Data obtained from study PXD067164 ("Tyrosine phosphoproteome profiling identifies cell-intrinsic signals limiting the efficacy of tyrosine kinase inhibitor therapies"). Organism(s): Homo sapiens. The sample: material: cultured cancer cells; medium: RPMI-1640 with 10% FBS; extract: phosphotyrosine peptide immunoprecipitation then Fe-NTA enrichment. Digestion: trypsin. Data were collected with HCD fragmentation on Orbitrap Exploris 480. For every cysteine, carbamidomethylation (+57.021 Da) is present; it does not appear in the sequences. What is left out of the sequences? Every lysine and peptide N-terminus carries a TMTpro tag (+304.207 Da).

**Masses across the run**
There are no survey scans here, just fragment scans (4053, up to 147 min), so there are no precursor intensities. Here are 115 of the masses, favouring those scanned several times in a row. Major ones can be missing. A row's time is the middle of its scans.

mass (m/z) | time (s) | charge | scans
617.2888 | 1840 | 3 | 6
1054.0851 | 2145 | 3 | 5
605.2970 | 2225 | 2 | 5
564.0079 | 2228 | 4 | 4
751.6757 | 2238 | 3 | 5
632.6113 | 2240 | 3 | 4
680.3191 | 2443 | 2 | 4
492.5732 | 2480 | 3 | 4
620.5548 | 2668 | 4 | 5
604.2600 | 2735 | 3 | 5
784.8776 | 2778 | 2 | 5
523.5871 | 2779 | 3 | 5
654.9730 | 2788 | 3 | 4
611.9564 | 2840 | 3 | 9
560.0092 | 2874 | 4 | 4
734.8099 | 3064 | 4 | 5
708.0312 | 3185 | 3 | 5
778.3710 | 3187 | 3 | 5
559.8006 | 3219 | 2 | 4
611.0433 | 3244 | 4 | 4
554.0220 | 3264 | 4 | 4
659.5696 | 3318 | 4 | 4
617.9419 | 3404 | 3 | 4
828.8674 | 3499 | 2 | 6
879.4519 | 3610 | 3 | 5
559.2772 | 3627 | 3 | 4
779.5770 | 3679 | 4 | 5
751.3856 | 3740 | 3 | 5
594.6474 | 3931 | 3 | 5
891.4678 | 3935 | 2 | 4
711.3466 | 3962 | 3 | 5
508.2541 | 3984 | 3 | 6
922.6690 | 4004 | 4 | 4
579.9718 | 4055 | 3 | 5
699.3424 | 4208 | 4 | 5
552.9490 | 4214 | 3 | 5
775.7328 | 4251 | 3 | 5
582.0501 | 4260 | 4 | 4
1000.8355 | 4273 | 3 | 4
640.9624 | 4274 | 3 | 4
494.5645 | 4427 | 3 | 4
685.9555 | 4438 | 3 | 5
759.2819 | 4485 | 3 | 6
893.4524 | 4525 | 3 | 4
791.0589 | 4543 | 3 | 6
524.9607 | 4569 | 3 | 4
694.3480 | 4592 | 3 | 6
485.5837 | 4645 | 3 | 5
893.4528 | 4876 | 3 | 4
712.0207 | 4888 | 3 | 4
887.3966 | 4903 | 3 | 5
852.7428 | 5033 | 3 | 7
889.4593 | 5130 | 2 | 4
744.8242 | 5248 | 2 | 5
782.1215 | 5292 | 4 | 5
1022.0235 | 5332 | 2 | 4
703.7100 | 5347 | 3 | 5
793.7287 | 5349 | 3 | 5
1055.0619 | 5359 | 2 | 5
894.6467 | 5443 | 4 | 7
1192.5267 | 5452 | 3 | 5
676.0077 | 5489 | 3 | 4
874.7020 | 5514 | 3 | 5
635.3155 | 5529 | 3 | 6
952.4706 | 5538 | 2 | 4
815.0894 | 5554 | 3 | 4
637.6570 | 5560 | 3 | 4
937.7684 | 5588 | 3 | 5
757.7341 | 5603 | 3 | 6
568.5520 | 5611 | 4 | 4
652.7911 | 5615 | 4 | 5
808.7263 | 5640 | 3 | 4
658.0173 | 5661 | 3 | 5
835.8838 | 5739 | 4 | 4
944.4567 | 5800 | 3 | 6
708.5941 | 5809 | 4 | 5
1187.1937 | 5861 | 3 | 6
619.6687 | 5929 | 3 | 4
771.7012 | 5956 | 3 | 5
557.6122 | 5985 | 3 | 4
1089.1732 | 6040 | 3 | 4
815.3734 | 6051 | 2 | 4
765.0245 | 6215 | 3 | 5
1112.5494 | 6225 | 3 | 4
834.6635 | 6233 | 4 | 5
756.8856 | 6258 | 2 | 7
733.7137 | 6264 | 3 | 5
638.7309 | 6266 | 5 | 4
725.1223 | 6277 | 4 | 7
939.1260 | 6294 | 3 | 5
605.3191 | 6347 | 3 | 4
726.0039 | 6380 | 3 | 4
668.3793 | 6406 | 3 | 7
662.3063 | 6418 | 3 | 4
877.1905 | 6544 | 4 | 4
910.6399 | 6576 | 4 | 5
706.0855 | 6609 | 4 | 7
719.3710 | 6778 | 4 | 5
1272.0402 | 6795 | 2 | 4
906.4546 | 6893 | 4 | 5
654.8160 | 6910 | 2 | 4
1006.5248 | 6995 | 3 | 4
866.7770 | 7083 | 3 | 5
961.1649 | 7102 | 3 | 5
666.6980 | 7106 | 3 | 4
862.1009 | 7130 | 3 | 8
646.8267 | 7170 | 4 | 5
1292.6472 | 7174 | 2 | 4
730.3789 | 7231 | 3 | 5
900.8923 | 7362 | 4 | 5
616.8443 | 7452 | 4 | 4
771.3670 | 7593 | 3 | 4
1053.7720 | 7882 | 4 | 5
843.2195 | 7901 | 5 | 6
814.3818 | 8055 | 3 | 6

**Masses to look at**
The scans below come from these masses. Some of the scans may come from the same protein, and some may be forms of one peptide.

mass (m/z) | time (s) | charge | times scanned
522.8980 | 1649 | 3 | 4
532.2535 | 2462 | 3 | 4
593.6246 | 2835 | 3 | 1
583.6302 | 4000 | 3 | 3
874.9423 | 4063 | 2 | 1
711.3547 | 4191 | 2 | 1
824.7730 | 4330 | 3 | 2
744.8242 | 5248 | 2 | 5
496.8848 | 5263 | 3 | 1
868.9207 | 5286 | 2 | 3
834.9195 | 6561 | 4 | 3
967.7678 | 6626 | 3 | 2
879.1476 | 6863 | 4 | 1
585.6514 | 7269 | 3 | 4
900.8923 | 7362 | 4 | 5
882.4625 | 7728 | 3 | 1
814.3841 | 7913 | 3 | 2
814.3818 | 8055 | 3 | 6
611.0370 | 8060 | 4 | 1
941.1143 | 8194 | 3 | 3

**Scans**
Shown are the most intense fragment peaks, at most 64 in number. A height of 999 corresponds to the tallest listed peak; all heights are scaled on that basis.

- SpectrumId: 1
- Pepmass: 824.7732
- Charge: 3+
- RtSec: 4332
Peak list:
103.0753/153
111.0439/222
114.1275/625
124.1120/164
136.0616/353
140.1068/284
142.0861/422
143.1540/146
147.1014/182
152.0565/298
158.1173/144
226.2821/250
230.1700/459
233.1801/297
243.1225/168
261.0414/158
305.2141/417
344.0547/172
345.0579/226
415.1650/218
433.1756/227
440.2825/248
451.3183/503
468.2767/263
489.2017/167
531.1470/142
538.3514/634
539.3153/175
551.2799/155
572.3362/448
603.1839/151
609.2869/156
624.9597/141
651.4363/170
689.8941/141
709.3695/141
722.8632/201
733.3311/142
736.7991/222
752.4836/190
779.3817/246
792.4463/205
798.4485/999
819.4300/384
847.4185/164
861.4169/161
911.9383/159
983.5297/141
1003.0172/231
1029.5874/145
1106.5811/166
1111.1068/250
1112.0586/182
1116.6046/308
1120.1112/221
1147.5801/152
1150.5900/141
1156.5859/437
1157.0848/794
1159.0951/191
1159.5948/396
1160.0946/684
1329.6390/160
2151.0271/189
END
Peak labels:
- 305.21: tag ion
- 440.28: a1
- 451.32: y1
- 468.28: b1
- 538.35: y2
- 539.32: b2
- 572.34: b5^2
- 651.44: y3
- 752.48: y4
- 779.38: b8^2
- 1003.02: y12^2
- 1029.59: y6
- 1329.64: y8
Best hit: YAGKDGY[Phospho]NYTLSK, 98%

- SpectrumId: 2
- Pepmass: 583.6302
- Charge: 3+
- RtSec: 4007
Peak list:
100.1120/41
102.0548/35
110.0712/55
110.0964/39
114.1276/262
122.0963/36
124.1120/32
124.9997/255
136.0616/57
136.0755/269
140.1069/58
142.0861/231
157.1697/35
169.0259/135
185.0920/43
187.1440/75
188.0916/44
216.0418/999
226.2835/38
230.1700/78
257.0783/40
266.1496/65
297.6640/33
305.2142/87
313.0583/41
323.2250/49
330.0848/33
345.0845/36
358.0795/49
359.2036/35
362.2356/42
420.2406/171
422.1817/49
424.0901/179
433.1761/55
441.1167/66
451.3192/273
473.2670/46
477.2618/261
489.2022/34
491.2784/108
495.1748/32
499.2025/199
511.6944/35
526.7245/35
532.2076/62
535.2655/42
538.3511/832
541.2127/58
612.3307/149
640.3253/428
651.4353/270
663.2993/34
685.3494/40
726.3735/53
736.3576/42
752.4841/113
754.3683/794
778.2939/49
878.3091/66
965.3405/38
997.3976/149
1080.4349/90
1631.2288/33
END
Relative to scan 1, this peptide measures about 723.43 Da lighter. The peaks in common include that scan's y1, y2, y3 and y4.
Peak labels:
- 136.08: Y immonium
- 216.04: Y(ph) immonium
- 305.21: tag ion
- 330.08: internal NY[Phospho]-CO
- 345.08: internal Y[Phospho]T
- 358.08: internal NY[Phospho]
- 420.24: b1
- 451.32: y1
- 477.26: b2
- 538.35: y2
- 612.33: a3
- 640.33: b3
- 651.44: y3
- 726.37: a4
- 736.36: b4-H2O
- 752.48: y4
- 754.37: b4
- 997.40: b5
- 1080.43: b6-H2O
Best hit: DGYNY[Phospho]TLSK, 99%

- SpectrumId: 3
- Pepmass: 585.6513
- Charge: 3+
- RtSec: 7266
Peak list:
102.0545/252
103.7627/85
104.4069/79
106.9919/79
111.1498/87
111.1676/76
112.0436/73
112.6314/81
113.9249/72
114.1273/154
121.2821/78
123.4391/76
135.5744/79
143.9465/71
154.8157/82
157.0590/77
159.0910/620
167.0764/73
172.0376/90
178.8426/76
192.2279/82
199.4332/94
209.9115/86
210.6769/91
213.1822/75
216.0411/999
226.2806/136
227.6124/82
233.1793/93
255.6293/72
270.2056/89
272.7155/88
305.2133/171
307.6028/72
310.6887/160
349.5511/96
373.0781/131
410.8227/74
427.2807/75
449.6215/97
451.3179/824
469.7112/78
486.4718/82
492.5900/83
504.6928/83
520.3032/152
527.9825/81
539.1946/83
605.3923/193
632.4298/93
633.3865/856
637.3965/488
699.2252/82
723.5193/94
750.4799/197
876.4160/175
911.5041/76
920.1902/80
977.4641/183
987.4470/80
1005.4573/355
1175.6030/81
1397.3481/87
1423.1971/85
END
Peak labels:
- 102.05: E immonium
- 159.09: W immonium
- 216.04: Y(ph) immonium
- 305.21: tag ion
- 310.69: y2-NH3^2
- 451.32: y1
- 520.30: b3
- 605.39: a4
- 633.39: b4
- 637.40: y2
- 750.48: y3
- 876.42: b5
- 977.46: a6
- 987.45: b6-H2O
- 1005.46: b6
Best hit: GTGLY[Phospho]ELWK, 99%

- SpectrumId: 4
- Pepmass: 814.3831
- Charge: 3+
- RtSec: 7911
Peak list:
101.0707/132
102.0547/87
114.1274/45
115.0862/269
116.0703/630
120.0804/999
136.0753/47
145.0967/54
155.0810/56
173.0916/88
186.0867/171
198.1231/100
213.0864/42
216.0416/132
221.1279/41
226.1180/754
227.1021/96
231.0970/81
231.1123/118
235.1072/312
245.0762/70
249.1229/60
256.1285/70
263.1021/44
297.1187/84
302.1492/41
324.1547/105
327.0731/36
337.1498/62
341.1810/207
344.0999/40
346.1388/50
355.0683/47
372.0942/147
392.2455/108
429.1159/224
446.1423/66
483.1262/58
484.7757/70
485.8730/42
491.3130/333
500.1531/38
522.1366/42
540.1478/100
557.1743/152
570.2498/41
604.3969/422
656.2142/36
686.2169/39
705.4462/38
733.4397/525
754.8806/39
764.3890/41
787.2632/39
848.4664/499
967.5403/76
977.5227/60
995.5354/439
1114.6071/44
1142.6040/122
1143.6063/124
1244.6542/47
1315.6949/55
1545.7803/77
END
Peak labels:
- 101.07: Q immonium
- 102.05: E immonium
- 116.07: y1
- 120.08: F immonium
- 136.08: Y immonium
- 145.10: internal TA-CO
- 155.08: internal TA-H2O
- 173.09: internal TA
- 186.09: internal GQ
- 213.09: internal TE-H2O
- 216.04: Y(ph) immonium
- 221.13: internal FT-CO
- 226.12: y2-H2O
- 227.10: y2-NH3
- 231.10: internal TE
- 231.11: internal FT-H2O
- 235.11: internal DF-CO
- 245.08: internal ED
- 249.12: internal FT
- 263.10: internal DF
- 324.15: y3-NH3
- 341.18: y3
- 344.10: internal QY[Phospho]-CO
- 372.09: internal QY[Phospho]
- 392.25: b1
- 429.12: internal GQY[Phospho]
- 491.31: b2
- 500.15: internal QY[Phospho]Q
- 557.17: internal GQY[Phospho]Q
- 604.40: b3
- 705.45: a4
- 733.44: b4
- 848.47: b5
- 967.54: a6
- 977.52: b6-H2O
- 995.54: b6
- 1114.61: a7
- 1142.60: b7
- 1143.61: b7 13C
Best hit: SVLEDFFTATEGQY[Phospho]QPQP, 50%; or SVLEDFFTAT[Phospho]EGQYQPQP, 25%; or SVLEDFFT[Phospho]ATEGQYQPQP, 20%
Positional isomers that this scan does not fully resolve.

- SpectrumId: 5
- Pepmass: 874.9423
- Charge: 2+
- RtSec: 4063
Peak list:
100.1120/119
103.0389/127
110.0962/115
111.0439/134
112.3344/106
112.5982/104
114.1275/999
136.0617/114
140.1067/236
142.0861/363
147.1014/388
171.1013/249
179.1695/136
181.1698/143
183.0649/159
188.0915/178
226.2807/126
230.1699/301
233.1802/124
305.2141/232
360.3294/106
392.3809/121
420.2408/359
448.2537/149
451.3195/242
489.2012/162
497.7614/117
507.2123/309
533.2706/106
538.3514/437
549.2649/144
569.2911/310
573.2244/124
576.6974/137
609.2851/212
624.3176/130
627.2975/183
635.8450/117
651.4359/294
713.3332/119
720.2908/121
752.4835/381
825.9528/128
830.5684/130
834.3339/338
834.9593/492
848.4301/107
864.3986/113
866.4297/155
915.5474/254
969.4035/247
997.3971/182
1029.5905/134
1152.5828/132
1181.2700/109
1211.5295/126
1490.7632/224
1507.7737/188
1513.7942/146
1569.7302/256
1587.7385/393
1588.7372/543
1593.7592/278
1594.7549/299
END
The same neutral mass as scan 2, at another charge. A modification may sit on another residue here, which would move the fragments between the two sites. The peaks in common include that scan's b1, b5, y1, y2, y3 and y4.
Peak labels:
- 305.21: tag ion
- 420.24: b1
- 451.32: y1
- 538.35: y2
- 651.44: y3
- 720.29: b3
- 752.48: y4
- 825.95: precursor-H3PO4^2
- 834.33: b4
- 866.43: precursor-NH3^2
- 915.55: y5
- 969.40: a5
- 997.40: b5
- 1029.59: y6
- 1211.53: b7
Best hit: DGY[Phospho]NYTLSK, 99%

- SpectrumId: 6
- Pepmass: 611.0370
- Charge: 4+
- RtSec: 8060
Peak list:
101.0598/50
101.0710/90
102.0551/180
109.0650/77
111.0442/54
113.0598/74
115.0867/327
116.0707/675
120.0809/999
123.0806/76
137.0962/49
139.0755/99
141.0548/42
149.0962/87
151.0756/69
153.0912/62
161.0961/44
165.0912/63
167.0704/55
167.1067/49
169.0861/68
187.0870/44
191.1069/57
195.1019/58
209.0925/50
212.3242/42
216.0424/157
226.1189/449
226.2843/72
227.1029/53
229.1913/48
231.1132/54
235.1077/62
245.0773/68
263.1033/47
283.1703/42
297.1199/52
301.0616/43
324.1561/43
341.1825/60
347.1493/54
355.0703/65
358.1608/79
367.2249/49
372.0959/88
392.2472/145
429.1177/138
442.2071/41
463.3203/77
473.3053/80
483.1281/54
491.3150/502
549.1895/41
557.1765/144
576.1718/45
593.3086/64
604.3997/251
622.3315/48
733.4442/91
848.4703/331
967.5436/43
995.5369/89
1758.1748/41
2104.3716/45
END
Peak labels:
- 101.07: Q immonium
- 102.06: E immonium
- 116.07: y1
- 120.08: F immonium
- 216.04: Y(ph) immonium
- 226.12: y2-H2O
- 227.10: y2-NH3
- 235.11: internal DF-CO
- 245.08: internal ED
- 263.10: internal DF
- 324.16: y3-NH3
- 341.18: y3
- 358.16: internal LED
- 372.10: internal QY[Phospho]
- 392.25: b1
- 429.12: internal GQY[Phospho]
- 463.32: a2
- 473.31: b2-H2O
- 491.32: b2
- 557.18: internal GQY[Phospho]Q
- 604.40: b3
- 733.44: b4
- 848.47: b5
- 967.54: a6
- 995.54: b6
Best hit: SVLEDFFTATEGQY[Phospho]QPQP, 70%; or SVLEDFFTAT[Phospho]EGQYQPQP, 20%
Positional isomers that this scan does not fully resolve.

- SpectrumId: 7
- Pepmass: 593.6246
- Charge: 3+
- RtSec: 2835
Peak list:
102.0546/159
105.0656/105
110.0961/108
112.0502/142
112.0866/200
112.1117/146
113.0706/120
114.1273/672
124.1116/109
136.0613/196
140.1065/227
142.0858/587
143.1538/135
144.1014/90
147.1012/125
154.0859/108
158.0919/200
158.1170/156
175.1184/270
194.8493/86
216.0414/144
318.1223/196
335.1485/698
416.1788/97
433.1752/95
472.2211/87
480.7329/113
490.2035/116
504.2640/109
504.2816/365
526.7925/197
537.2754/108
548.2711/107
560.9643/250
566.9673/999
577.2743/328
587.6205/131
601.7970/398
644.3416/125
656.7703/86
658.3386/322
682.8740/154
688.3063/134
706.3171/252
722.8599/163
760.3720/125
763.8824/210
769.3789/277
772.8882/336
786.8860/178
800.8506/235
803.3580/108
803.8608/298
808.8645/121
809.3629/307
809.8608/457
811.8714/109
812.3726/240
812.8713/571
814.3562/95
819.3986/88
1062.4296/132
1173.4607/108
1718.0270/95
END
Peak labels:
- 102.05: E immonium
- 112.09: R-NH3 immonium
- 158.09: y1-NH3
- 175.12: y1
- 216.04: Y(ph) immonium
- 318.12: y2-NH3
- 335.15: y2
- 472.22: b4-NH3^2
- 480.73: b4^2
- 537.28: b5^2
- 560.96: precursor-H3PO4^3
- 577.27: y4
- 587.62: precursor-H2O^3
- 601.80: b6^2
- 658.34: b7^2
- 688.31: y5-H2O
- 706.32: y5
- 722.86: b8^2
- 819.40: y6
- 1062.43: y7
- 1173.46: y8-NH3
Best hit: QRQY[Phospho]LELECR, 99%

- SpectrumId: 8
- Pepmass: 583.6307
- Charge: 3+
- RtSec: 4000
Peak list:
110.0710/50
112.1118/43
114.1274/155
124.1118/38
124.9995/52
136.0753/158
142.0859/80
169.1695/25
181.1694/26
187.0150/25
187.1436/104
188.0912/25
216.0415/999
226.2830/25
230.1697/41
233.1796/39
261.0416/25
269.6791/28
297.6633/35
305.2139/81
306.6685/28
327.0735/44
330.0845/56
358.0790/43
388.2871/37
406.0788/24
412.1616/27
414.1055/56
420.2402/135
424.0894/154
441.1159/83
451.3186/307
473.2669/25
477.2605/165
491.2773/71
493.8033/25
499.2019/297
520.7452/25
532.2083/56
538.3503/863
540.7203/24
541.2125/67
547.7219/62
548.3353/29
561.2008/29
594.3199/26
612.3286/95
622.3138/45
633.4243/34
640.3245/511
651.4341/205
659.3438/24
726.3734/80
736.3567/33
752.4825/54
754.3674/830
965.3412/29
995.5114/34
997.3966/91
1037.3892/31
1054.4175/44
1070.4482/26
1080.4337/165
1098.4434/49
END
The same neutral mass as scan 5, at another charge. A modification may sit on another residue here, which would move the fragments between the two sites. The peaks in common include scan 5's b1, b5, y1, y2, y3 and y4.
Peak labels:
- 136.08: Y immonium
- 216.04: Y(ph) immonium
- 269.68: y2^2
- 305.21: tag ion
- 330.08: internal NY[Phospho]-CO
- 358.08: internal NY[Phospho]
- 420.24: b1
- 451.32: y1
- 477.26: b2
- 538.35: y2
- 612.33: a3
- 622.31: b3-H2O
- 633.42: y3-H2O
- 640.32: b3
- 651.43: y3
- 726.37: a4
- 736.36: b4-H2O
- 752.48: y4
- 754.37: b4
- 995.51: y5
- 997.40: b5
- 1070.45: a6
- 1080.43: b6-H2O
- 1098.44: b6
Best hit: DGYNY[Phospho]TLSK, 99%

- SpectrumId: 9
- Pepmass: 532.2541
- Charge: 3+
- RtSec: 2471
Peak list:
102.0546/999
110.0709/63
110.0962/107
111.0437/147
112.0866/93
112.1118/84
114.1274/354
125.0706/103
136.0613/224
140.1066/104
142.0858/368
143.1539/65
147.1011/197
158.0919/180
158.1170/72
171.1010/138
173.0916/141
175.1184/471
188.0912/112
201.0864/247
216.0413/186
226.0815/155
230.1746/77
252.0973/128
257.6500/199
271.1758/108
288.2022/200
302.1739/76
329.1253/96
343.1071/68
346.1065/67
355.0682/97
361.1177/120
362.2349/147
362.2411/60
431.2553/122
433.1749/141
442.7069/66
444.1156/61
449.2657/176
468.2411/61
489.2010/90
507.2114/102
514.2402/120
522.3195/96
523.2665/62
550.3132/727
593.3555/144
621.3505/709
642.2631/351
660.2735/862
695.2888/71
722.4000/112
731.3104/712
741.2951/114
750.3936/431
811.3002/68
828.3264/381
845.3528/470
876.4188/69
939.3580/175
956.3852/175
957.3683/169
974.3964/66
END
Peak labels:
- 102.05: E immonium
- 112.09: R-NH3 immonium
- 158.09: y1-NH3
- 173.09: internal TA
- 175.12: y1
- 201.09: internal AE
- 216.04: Y(ph) immonium
- 271.18: y2-NH3
- 288.20: y2
- 362.23: b1
- 431.26: b2-H2O
- 444.12: internal AEY[Phospho]
- 449.27: b2
- 522.32: a3
- 550.31: b3
- 593.36: a4
- 621.35: b4
- 642.26: y4-H2O
- 660.27: y4
- 722.40: a5
- 731.31: y5
- 750.39: b5
- 828.33: y6-NH3
- 845.35: y6
- 956.39: y7-H2O
- 957.37: y7-NH3
- 974.40: y7
Best hit: GSTAENAEY[Phospho]LR, 99%

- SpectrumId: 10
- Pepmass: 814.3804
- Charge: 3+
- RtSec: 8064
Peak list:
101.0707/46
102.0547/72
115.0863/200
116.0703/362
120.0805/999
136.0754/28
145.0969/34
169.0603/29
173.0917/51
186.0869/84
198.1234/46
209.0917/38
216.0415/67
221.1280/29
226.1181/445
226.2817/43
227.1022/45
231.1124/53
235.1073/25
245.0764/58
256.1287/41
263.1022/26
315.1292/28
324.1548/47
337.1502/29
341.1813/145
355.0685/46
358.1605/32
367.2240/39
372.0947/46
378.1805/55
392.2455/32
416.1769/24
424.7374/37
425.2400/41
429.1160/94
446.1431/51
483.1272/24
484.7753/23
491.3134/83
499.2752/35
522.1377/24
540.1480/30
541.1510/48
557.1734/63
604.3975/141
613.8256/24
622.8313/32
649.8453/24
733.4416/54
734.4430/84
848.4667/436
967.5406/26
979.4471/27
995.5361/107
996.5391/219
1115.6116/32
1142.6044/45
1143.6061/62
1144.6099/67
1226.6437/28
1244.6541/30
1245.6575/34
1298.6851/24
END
Peak labels:
- 101.07: Q immonium
- 102.05: E immonium
- 116.07: y1
- 120.08: F immonium
- 136.08: Y immonium
- 145.10: internal TA-CO
- 173.09: internal TA
- 186.09: internal GQ
- 216.04: Y(ph) immonium
- 226.12: y2-H2O
- 227.10: y2-NH3
- 235.11: internal DF-CO
- 245.08: internal ED
- 263.10: internal DF
- 315.13: internal EGQ
- 324.15: y3-NH3
- 341.18: y3
- 358.16: internal LED
- 372.09: internal QY[Phospho]
- 392.25: b1
- 416.18: internal TEGQ
- 429.12: internal GQY[Phospho]
- 491.31: b2
- 557.17: internal GQY[Phospho]Q
- 604.40: b3
- 733.44: b4
- 848.47: b5
- 967.54: a6
- 995.54: b6
- 1142.60: b7
- 1143.61: b7 13C
- 1144.61: b7 13C2
Best hit: SVLEDFFTATEGQY[Phospho]QPQP, 60%; or SVLEDFFTAT[Phospho]EGQYQPQP, 25%; or SVLEDFFT[Phospho]ATEGQYQPQP, 15%
Positional isomers that this scan does not fully resolve.

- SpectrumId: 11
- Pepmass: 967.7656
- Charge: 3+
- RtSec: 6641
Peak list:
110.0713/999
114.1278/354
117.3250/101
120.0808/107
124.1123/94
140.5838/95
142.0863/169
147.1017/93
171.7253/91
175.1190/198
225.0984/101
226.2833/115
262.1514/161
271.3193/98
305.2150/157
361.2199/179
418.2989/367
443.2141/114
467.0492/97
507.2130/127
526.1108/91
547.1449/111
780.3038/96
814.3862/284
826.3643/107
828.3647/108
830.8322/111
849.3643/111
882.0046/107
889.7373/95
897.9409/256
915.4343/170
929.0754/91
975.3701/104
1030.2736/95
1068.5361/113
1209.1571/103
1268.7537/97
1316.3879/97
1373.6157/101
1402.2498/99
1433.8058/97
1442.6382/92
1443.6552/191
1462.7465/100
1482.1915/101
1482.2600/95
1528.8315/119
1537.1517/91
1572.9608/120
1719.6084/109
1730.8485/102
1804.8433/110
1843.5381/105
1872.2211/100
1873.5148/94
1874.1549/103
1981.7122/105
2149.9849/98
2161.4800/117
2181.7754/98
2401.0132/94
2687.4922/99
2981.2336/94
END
Peak labels:
- 110.07: H immonium
- 120.08: F immonium
- 175.12: y1
- 262.15: y2
- 305.22: tag ion
- 361.22: y3
- 418.30: b1
- 814.39: y6
- 915.43: y7
- 1443.66: y12
Best hit: LCDFGS[Phospho]ASHVADNDITPY[Phospho]LVSR, 55%; or LCDFGSAS[Phospho]HVADNDITPY[Phospho]LVSR, 35%
Positional isomers that this scan does not fully resolve.

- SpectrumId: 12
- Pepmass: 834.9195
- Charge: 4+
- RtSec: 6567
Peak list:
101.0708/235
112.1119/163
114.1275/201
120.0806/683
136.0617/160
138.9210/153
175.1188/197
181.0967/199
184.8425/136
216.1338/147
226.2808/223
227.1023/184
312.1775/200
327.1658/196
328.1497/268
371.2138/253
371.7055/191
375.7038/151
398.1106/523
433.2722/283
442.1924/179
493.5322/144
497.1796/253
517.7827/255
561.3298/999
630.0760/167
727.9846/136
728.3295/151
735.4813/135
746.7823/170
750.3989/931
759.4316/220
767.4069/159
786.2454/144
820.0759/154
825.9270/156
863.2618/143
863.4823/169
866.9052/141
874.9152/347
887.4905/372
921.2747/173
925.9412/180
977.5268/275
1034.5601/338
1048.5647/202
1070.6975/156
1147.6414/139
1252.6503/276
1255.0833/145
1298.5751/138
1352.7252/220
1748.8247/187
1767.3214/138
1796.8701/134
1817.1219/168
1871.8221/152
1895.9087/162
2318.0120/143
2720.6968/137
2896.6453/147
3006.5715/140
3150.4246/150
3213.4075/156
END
Peak labels:
- 101.07: Q immonium
- 120.08: F immonium
- 175.12: y1
- 227.10: internal PE
- 312.18: y2
- 327.17: internal QPT
- 328.15: internal PET
- 375.70: y6^2
- 398.11: internal PGY[Phospho]
- 433.27: b1
- 442.19: internal NPET
- 497.18: internal PGY[Phospho]V
- 561.33: b2
- 750.40: y6
- 759.43: b4
- 863.48: y7
- 874.92: y15^2
- 887.49: b5
- 977.53: y8
- 1034.56: b6
- 1048.56: y9
- 1147.64: b7
- 1252.65: y11
- 1748.82: y15
Best hit: QQPTQFINPETPGY[Phospho]VGFANLPNQVHR, 99%

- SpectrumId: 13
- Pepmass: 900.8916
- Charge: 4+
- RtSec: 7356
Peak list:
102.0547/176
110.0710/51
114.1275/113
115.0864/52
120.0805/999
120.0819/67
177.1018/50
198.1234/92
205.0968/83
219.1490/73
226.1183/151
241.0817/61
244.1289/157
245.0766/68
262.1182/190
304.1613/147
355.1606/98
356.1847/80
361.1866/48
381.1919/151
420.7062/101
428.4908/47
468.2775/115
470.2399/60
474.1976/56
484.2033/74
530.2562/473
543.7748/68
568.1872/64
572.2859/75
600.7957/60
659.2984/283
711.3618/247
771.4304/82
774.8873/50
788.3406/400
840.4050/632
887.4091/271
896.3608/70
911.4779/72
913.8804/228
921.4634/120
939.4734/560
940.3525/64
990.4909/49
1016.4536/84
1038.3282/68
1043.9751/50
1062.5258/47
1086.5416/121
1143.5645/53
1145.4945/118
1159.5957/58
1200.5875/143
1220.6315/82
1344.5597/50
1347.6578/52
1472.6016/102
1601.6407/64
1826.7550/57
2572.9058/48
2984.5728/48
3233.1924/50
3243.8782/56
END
Peak labels:
- 102.05: E immonium
- 120.08: F immonium
- 177.10: internal FG-CO
- 198.12: internal PQ-CO
- 205.10: internal FG
- 226.12: internal PQ
- 245.08: internal DE
- 262.12: internal FGG
- 304.16: y2
- 355.16: internal EPQ
- 361.19: internal VFGG
- 468.28: b1
- 484.20: internal EPQE
- 530.26: y4
- 659.30: y5
- 711.36: b3
- 788.34: y6
- 840.41: b4
- 887.41: y7
- 911.48: a5
- 913.88: y15-H3PO4^2
- 921.46: b5-H2O
- 939.47: b5
- 1016.45: y8
- 1086.54: b6
- 1143.56: b7
- 1145.49: y9
- 1200.59: b8
- 1347.66: b9
- 1472.60: y12-H3PO4
- 1601.64: y13-H3PO4
- 1826.76: y15-H3PO4
Best hit: YQDEVFGGFVTEPQEES[Phospho]EEEVEEPEER, 98%

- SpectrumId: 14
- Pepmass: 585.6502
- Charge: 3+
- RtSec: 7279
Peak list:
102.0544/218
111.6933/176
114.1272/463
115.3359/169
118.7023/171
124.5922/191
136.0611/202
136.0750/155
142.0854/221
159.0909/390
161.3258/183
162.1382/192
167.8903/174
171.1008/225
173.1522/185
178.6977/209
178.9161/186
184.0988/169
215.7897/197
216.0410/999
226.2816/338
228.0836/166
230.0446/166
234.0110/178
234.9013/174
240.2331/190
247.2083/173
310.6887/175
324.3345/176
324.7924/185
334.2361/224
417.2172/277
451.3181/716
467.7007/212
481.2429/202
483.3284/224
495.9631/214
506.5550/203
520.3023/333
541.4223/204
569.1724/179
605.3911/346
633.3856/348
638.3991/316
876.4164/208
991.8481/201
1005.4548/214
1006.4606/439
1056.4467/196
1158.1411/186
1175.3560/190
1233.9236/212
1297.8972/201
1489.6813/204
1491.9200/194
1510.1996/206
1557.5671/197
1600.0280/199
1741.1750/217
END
Same precursor as scan 3 and at about the same time. Recurring here: scan 3's b3, b4, b5, b6 and y1.
Peak labels:
- 102.05: E immonium
- 136.08: Y immonium
- 159.09: W immonium
- 216.04: Y(ph) immonium
- 310.69: y2-NH3^2
- 334.24: a1
- 451.32: y1
- 520.30: b3
- 605.39: a4
- 633.39: b4
- 876.42: b5
- 1005.45: b6
Best hit: GTGLY[Phospho]ELWK, 99%

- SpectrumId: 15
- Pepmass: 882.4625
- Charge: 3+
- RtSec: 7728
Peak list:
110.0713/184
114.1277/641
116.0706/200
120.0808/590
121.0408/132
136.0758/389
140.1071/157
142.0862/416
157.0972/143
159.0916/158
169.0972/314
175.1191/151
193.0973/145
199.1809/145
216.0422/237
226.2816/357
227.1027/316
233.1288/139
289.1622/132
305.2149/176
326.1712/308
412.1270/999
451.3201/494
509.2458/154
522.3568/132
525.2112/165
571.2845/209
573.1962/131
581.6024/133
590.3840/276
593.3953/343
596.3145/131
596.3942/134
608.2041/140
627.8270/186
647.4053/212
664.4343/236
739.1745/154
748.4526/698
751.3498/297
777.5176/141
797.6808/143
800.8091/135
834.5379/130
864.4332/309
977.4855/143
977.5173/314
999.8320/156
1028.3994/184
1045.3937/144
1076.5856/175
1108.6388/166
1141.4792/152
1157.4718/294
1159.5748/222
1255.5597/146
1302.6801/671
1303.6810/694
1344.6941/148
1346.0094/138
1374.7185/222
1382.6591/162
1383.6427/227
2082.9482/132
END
Peak labels:
- 136.08: Y immonium
- 175.12: y1
- 216.04: Y(ph) immonium
- 289.16: y2
- 305.21: tag ion
- 326.17: internal PEV
- 412.13: internal PAY[Phospho]
- 509.25: y4
- 525.21: internal PAY[Phospho]L
- 590.38: b3
- 647.41: b4
- 748.45: b5
- 751.35: y6
- 864.43: y7
- 977.52: y8
- 1076.59: y9
- 1159.57: b8
- 1302.68: y11
- 1303.68: y11 13C
Best hit: SVVGTPAY[Phospho]LAPEVLLNQGYNR, 99%

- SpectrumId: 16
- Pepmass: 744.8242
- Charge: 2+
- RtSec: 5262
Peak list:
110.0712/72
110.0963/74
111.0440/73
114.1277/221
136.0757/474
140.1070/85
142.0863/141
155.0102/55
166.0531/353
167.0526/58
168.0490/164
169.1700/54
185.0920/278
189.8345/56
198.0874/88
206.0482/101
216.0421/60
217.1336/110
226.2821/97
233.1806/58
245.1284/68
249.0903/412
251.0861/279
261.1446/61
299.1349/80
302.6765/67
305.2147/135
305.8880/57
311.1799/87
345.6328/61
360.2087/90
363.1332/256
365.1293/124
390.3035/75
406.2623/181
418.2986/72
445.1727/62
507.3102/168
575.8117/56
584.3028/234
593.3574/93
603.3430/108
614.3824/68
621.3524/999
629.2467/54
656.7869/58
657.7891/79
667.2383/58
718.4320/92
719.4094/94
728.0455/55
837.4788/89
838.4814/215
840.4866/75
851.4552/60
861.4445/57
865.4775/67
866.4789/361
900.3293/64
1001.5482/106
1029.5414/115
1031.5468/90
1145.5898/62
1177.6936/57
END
Peak labels:
- 136.08: Y immonium
- 166.05: y1
- 249.09: y2-H3PO4
- 305.21: tag ion
- 363.13: y3-H3PO4
- 406.26: b1
- 507.31: b2
- 593.36: a3
- 603.34: b3-H2O
- 621.35: b3
- 837.48: a5
- 865.48: b5
Best hit: TTNPFYNT[Phospho]M[Oxidation], 90%; or TTNPFY[Phospho]NTM[Oxidation], 5%
Positional isomers that this scan does not fully resolve.

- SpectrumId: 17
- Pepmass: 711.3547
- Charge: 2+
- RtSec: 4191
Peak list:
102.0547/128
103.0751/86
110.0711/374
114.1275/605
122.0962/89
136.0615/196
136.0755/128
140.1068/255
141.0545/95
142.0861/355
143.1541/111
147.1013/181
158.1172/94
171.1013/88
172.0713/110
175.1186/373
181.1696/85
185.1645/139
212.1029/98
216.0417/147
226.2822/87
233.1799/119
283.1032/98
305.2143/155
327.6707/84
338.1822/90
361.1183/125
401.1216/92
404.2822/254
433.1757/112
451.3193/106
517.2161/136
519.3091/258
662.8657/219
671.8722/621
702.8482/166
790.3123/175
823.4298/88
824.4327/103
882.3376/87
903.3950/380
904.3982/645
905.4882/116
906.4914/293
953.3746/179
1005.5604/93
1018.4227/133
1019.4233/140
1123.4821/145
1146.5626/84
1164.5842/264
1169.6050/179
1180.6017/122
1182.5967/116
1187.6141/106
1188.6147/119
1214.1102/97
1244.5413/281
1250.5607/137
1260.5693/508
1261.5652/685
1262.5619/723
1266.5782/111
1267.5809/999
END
Peak labels:
- 102.05: E immonium
- 136.08: Y immonium
- 175.12: y1
- 216.04: Y(ph) immonium
- 305.21: tag ion
- 401.12: y2-NH3
- 404.28: b1
- 517.22: y3
- 519.31: b2
- 790.31: y6
- 903.40: y7
- 905.49: b6
- 1018.42: y8
- 1019.42: y8 13C
Best hit: VDLGSEVY[Phospho]R, 99%

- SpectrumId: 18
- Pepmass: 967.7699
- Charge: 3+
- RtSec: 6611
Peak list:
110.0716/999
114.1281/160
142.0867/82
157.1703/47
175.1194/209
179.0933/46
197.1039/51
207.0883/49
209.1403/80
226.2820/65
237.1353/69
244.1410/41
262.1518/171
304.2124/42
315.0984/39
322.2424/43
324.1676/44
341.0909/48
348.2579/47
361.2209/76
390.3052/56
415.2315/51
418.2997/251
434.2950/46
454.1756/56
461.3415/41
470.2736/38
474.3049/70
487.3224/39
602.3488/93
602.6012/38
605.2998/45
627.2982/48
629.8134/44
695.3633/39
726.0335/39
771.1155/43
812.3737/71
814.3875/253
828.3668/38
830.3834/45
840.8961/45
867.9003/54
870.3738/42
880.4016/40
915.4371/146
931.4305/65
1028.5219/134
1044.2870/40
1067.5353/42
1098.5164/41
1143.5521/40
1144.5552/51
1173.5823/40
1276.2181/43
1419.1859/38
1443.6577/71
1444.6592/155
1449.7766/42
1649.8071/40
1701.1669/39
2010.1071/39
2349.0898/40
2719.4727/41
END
Peak labels:
- 110.07: H immonium
- 175.12: y1
- 209.14: internal HV-CO
- 237.14: internal HV
- 244.14: y2-H2O
- 262.15: y2
- 341.09: internal PY[Phospho]
- 361.22: y3
- 390.31: a1
- 418.30: b1
- 454.18: internal PY[Phospho]L
- 474.30: y4
- 814.39: y6
- 915.44: y7
- 1028.52: y8
- 1143.55: y9
- 1144.56: y9 13C
- 1443.66: y12
Best hit: LCDFGSAS[Phospho]HVADNDITPY[Phospho]LVSR, 45%; or LCDFGS[Phospho]ASHVADNDITPY[Phospho]LVSR, 45%
Positional isomers that this scan does not fully resolve.

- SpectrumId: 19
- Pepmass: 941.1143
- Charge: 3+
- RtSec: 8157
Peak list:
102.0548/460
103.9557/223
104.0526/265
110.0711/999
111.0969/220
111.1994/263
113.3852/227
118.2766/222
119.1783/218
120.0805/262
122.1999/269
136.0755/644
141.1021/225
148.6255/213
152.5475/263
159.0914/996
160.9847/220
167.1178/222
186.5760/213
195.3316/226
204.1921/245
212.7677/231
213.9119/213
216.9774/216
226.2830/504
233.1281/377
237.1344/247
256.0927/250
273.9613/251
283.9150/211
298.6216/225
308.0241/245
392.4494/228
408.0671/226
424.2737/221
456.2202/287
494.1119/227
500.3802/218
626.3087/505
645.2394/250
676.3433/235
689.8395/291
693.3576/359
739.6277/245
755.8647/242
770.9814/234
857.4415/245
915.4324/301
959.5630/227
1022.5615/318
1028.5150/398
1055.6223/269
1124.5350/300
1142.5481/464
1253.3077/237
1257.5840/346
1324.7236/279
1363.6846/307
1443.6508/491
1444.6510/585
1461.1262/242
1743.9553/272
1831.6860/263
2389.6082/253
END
Peak labels:
- 110.07: H immonium
- 120.08: F immonium
- 136.08: Y immonium
- 689.84: b10^2
- 693.36: b3
- 915.43: y7
- 1028.52: y8
- 1124.54: b8-H2O
- 1142.55: b8
- 1257.58: y10
- 1443.65: y12
- 1444.65: y12 13C
Best hit: LCDFGSASHVADNDITPY[Phospho]LVSR, 90%

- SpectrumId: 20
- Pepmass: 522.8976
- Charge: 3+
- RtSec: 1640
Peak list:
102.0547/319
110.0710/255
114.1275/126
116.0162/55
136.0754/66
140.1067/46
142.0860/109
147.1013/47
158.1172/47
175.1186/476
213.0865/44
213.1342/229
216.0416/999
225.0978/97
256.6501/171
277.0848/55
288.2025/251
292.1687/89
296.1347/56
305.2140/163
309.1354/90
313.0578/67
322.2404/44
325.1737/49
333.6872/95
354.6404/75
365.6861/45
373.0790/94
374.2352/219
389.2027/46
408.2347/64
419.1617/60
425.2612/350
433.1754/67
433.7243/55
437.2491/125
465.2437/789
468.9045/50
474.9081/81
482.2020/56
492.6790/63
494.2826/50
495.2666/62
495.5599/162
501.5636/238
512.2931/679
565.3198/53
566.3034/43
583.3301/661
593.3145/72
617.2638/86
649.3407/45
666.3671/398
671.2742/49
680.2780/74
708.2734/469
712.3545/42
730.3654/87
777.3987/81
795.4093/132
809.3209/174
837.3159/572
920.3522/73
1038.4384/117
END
Peak labels:
- 102.05: E immonium
- 110.07: H immonium
- 136.08: Y immonium
- 175.12: y1
- 213.13: y3^2
- 216.04: Y(ph) immonium
- 225.10: internal SH
- 256.65: y4^2
- 277.08: internal EM[Oxidation]
- 288.20: y2
- 292.17: y5^2
- 296.13: internal ASH
- 305.21: tag ion
- 333.69: y6-CH4SO^2
- 365.69: y6^2
- 373.08: internal Y[Phospho]E
- 408.23: y3-NH3
- 425.26: y3
- 437.25: a1
- 465.24: b1
- 494.28: y4-H2O
- 495.27: y4-NH3
- 501.56: precursor-CH4SO^3
- 512.29: y4
- 565.32: y5-H2O
- 566.30: y5-NH3
- 583.33: y5
- 666.37: y6-CH4SO
- 680.28: a2
- 708.27: b2
- 712.35: y6-H2O
- 730.37: y6
- 795.41: y7-CH4SO
- 809.32: a3
- 837.32: b3
- 920.35: b4-CH4SO
- 1038.44: y8-CH4SO
Best hit: CY[Phospho]EM[Oxidation]ASHLR, 99%

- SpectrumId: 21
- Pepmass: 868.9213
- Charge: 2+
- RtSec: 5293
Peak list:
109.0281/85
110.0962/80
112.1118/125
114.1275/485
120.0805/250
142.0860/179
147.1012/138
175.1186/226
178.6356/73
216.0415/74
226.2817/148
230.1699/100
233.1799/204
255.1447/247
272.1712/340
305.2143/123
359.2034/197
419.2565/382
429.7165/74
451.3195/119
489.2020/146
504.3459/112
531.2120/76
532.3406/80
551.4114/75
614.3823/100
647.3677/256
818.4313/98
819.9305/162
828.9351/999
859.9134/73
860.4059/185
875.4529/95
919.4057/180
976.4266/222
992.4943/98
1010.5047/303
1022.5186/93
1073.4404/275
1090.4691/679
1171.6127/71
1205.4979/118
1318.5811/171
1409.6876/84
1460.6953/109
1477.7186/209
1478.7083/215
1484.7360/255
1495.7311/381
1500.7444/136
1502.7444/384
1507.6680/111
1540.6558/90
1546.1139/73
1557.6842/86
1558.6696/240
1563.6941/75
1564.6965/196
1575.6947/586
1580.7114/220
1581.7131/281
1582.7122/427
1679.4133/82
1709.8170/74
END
Peak labels:
- 120.08: F immonium
- 175.12: y1
- 216.04: Y(ph) immonium
- 255.14: y2-NH3
- 272.17: y2
- 305.21: tag ion
- 359.20: y3
- 419.26: b1
- 504.35: a2
- 532.34: b2
- 647.37: b3
- 818.43: b5
- 819.93: precursor-H3PO4^2
- 859.91: precursor-H2O^2
- 860.41: precursor-NH3^2
- 875.45: b6
- 919.41: y7
- 976.43: y8
- 1022.52: b7
- 1073.44: y9-NH3
- 1090.47: y9
- 1205.50: y10
- 1318.58: y11
Best hit: NLDNGGFY[Phospho]ISPR, 99%

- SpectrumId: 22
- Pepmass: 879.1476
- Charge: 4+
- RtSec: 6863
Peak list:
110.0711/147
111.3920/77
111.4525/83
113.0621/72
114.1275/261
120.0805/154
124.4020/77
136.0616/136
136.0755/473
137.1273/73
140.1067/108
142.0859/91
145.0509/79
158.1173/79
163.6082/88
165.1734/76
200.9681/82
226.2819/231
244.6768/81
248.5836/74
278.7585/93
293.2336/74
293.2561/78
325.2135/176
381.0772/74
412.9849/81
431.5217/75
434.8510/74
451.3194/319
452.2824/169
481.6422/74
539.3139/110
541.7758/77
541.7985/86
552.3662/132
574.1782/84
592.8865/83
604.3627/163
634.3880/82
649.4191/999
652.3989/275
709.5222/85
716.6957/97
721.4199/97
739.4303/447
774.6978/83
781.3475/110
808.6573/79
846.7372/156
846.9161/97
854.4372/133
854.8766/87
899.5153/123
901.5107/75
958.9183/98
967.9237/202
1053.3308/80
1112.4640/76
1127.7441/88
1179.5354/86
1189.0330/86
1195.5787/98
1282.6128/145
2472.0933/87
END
Peak labels:
- 136.08: Y immonium
- 325.21: y3^2
- 451.32: y1
- 552.37: y2
- 649.42: y3
- 1179.54: b9
Best hit: GSGTEEANEDMEEQQQPMY[Phospho]QPTPTK, 55%

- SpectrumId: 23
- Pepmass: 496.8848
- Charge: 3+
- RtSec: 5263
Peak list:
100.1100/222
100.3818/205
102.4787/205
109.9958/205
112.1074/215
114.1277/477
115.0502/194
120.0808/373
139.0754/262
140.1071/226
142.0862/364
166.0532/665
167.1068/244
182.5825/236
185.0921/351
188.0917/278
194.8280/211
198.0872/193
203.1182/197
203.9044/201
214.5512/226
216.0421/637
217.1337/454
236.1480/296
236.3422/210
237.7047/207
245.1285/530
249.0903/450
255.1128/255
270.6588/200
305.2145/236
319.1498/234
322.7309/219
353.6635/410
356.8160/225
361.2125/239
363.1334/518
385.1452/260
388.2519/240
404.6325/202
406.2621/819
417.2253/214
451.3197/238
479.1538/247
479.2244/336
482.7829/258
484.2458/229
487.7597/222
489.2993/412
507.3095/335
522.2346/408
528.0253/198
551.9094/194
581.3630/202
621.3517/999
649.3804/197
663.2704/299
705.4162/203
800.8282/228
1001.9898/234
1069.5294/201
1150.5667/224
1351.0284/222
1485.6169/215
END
Same neutral mass as scan 16, in a different charge state and at about the same time. Shared peaks include scan 16's b1, b2, b3 and y1.
Peak labels:
- 120.08: F immonium
- 166.05: y1
- 249.09: y2-H3PO4
- 305.21: tag ion
- 363.13: y3-H3PO4
- 406.26: b1
- 489.30: b2-H2O
- 507.31: b2
- 522.23: internal NPFY
- 621.35: b3
Best hit: TTNPFYNT[Phospho]M[Oxidation], 80%; or TTNPFY[Phospho]NTM[Oxidation], 20%
Positional isomers that this scan does not fully resolve.

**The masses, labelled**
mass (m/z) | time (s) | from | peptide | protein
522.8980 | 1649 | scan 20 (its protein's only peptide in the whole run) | CY[Phospho]EM[Oxidation]ASHLR | PFN1 (rests on one peptide)
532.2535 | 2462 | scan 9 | GSTAENAEY[Phospho]LR | EGFR
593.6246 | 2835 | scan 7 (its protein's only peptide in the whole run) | QRQY[Phospho]LELECR | TAOK1 (rests on one peptide)
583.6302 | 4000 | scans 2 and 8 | DGYNY[Phospho]TLSK | S100A11
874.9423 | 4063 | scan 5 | DGY[Phospho]NYTLSK | S100A11
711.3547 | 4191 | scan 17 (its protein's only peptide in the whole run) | VDLGSEVY[Phospho]R | PDLIM4 (rests on one peptide)
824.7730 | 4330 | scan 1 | YAGKDGY[Phospho]NYTLSK | S100A11
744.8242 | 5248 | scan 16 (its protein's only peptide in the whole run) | TTNPFYNT[Phospho]M[Oxidation] (site uncertain) | SSH2 (rests on one peptide)
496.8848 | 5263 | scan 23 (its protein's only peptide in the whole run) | TTNPFYNT[Phospho]M[Oxidation] (site uncertain) | SSH2 (rests on one peptide)
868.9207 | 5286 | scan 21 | NLDNGGFY[Phospho]ISPR | LCK
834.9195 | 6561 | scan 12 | QQPTQFINPETPGY[Phospho]VGFANLPNQVHR | SEPTIN2
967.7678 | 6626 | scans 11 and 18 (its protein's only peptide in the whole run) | LCDFGS[Phospho]ASHVADNDITPY[Phospho]LVSR (site uncertain) | PRP4K (rests on one peptide)
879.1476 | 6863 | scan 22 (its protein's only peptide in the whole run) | GSGTEEANEDMEEQQQPMY[Phospho]QPTPTK (uncertain) | SLC7A8, if the peptide is right (rests on one peptide)
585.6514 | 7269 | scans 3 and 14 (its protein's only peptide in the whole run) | GTGLY[Phospho]ELWK | ELP3 (rests on one peptide)
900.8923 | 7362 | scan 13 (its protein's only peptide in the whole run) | YQDEVFGGFVTEPQEES[Phospho]EEEVEEPEER | G3BP1 (rests on one peptide)
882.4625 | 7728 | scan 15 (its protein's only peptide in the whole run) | SVVGTPAY[Phospho]LAPEVLLNQGYNR | PRKD2 (rests on one peptide)
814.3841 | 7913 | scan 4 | SVLEDFFTATEGQY[Phospho]QPQP (site uncertain) | LCK
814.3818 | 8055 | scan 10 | SVLEDFFTATEGQY[Phospho]QPQP (site uncertain) | LCK
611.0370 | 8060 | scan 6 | SVLEDFFTATEGQY[Phospho]QPQP (site uncertain) | LCK
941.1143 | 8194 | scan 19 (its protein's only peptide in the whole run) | LCDFGSASHVADNDITPY[Phospho]LVSR | PRP4K (rests on one peptide)

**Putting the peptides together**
- Scans 1, 2, 5 and 8: 2 peptides of Protein S100-A11 (S100A11, P31949). These scans cover residues 24-36 of its 105 residues.
- Scans 4, 6, 10 and 21: 2 peptides of Tyrosine-protein kinase Lck (LCK, P06239). These scans cover residues 185-196 and 492-509 of its 509 residues.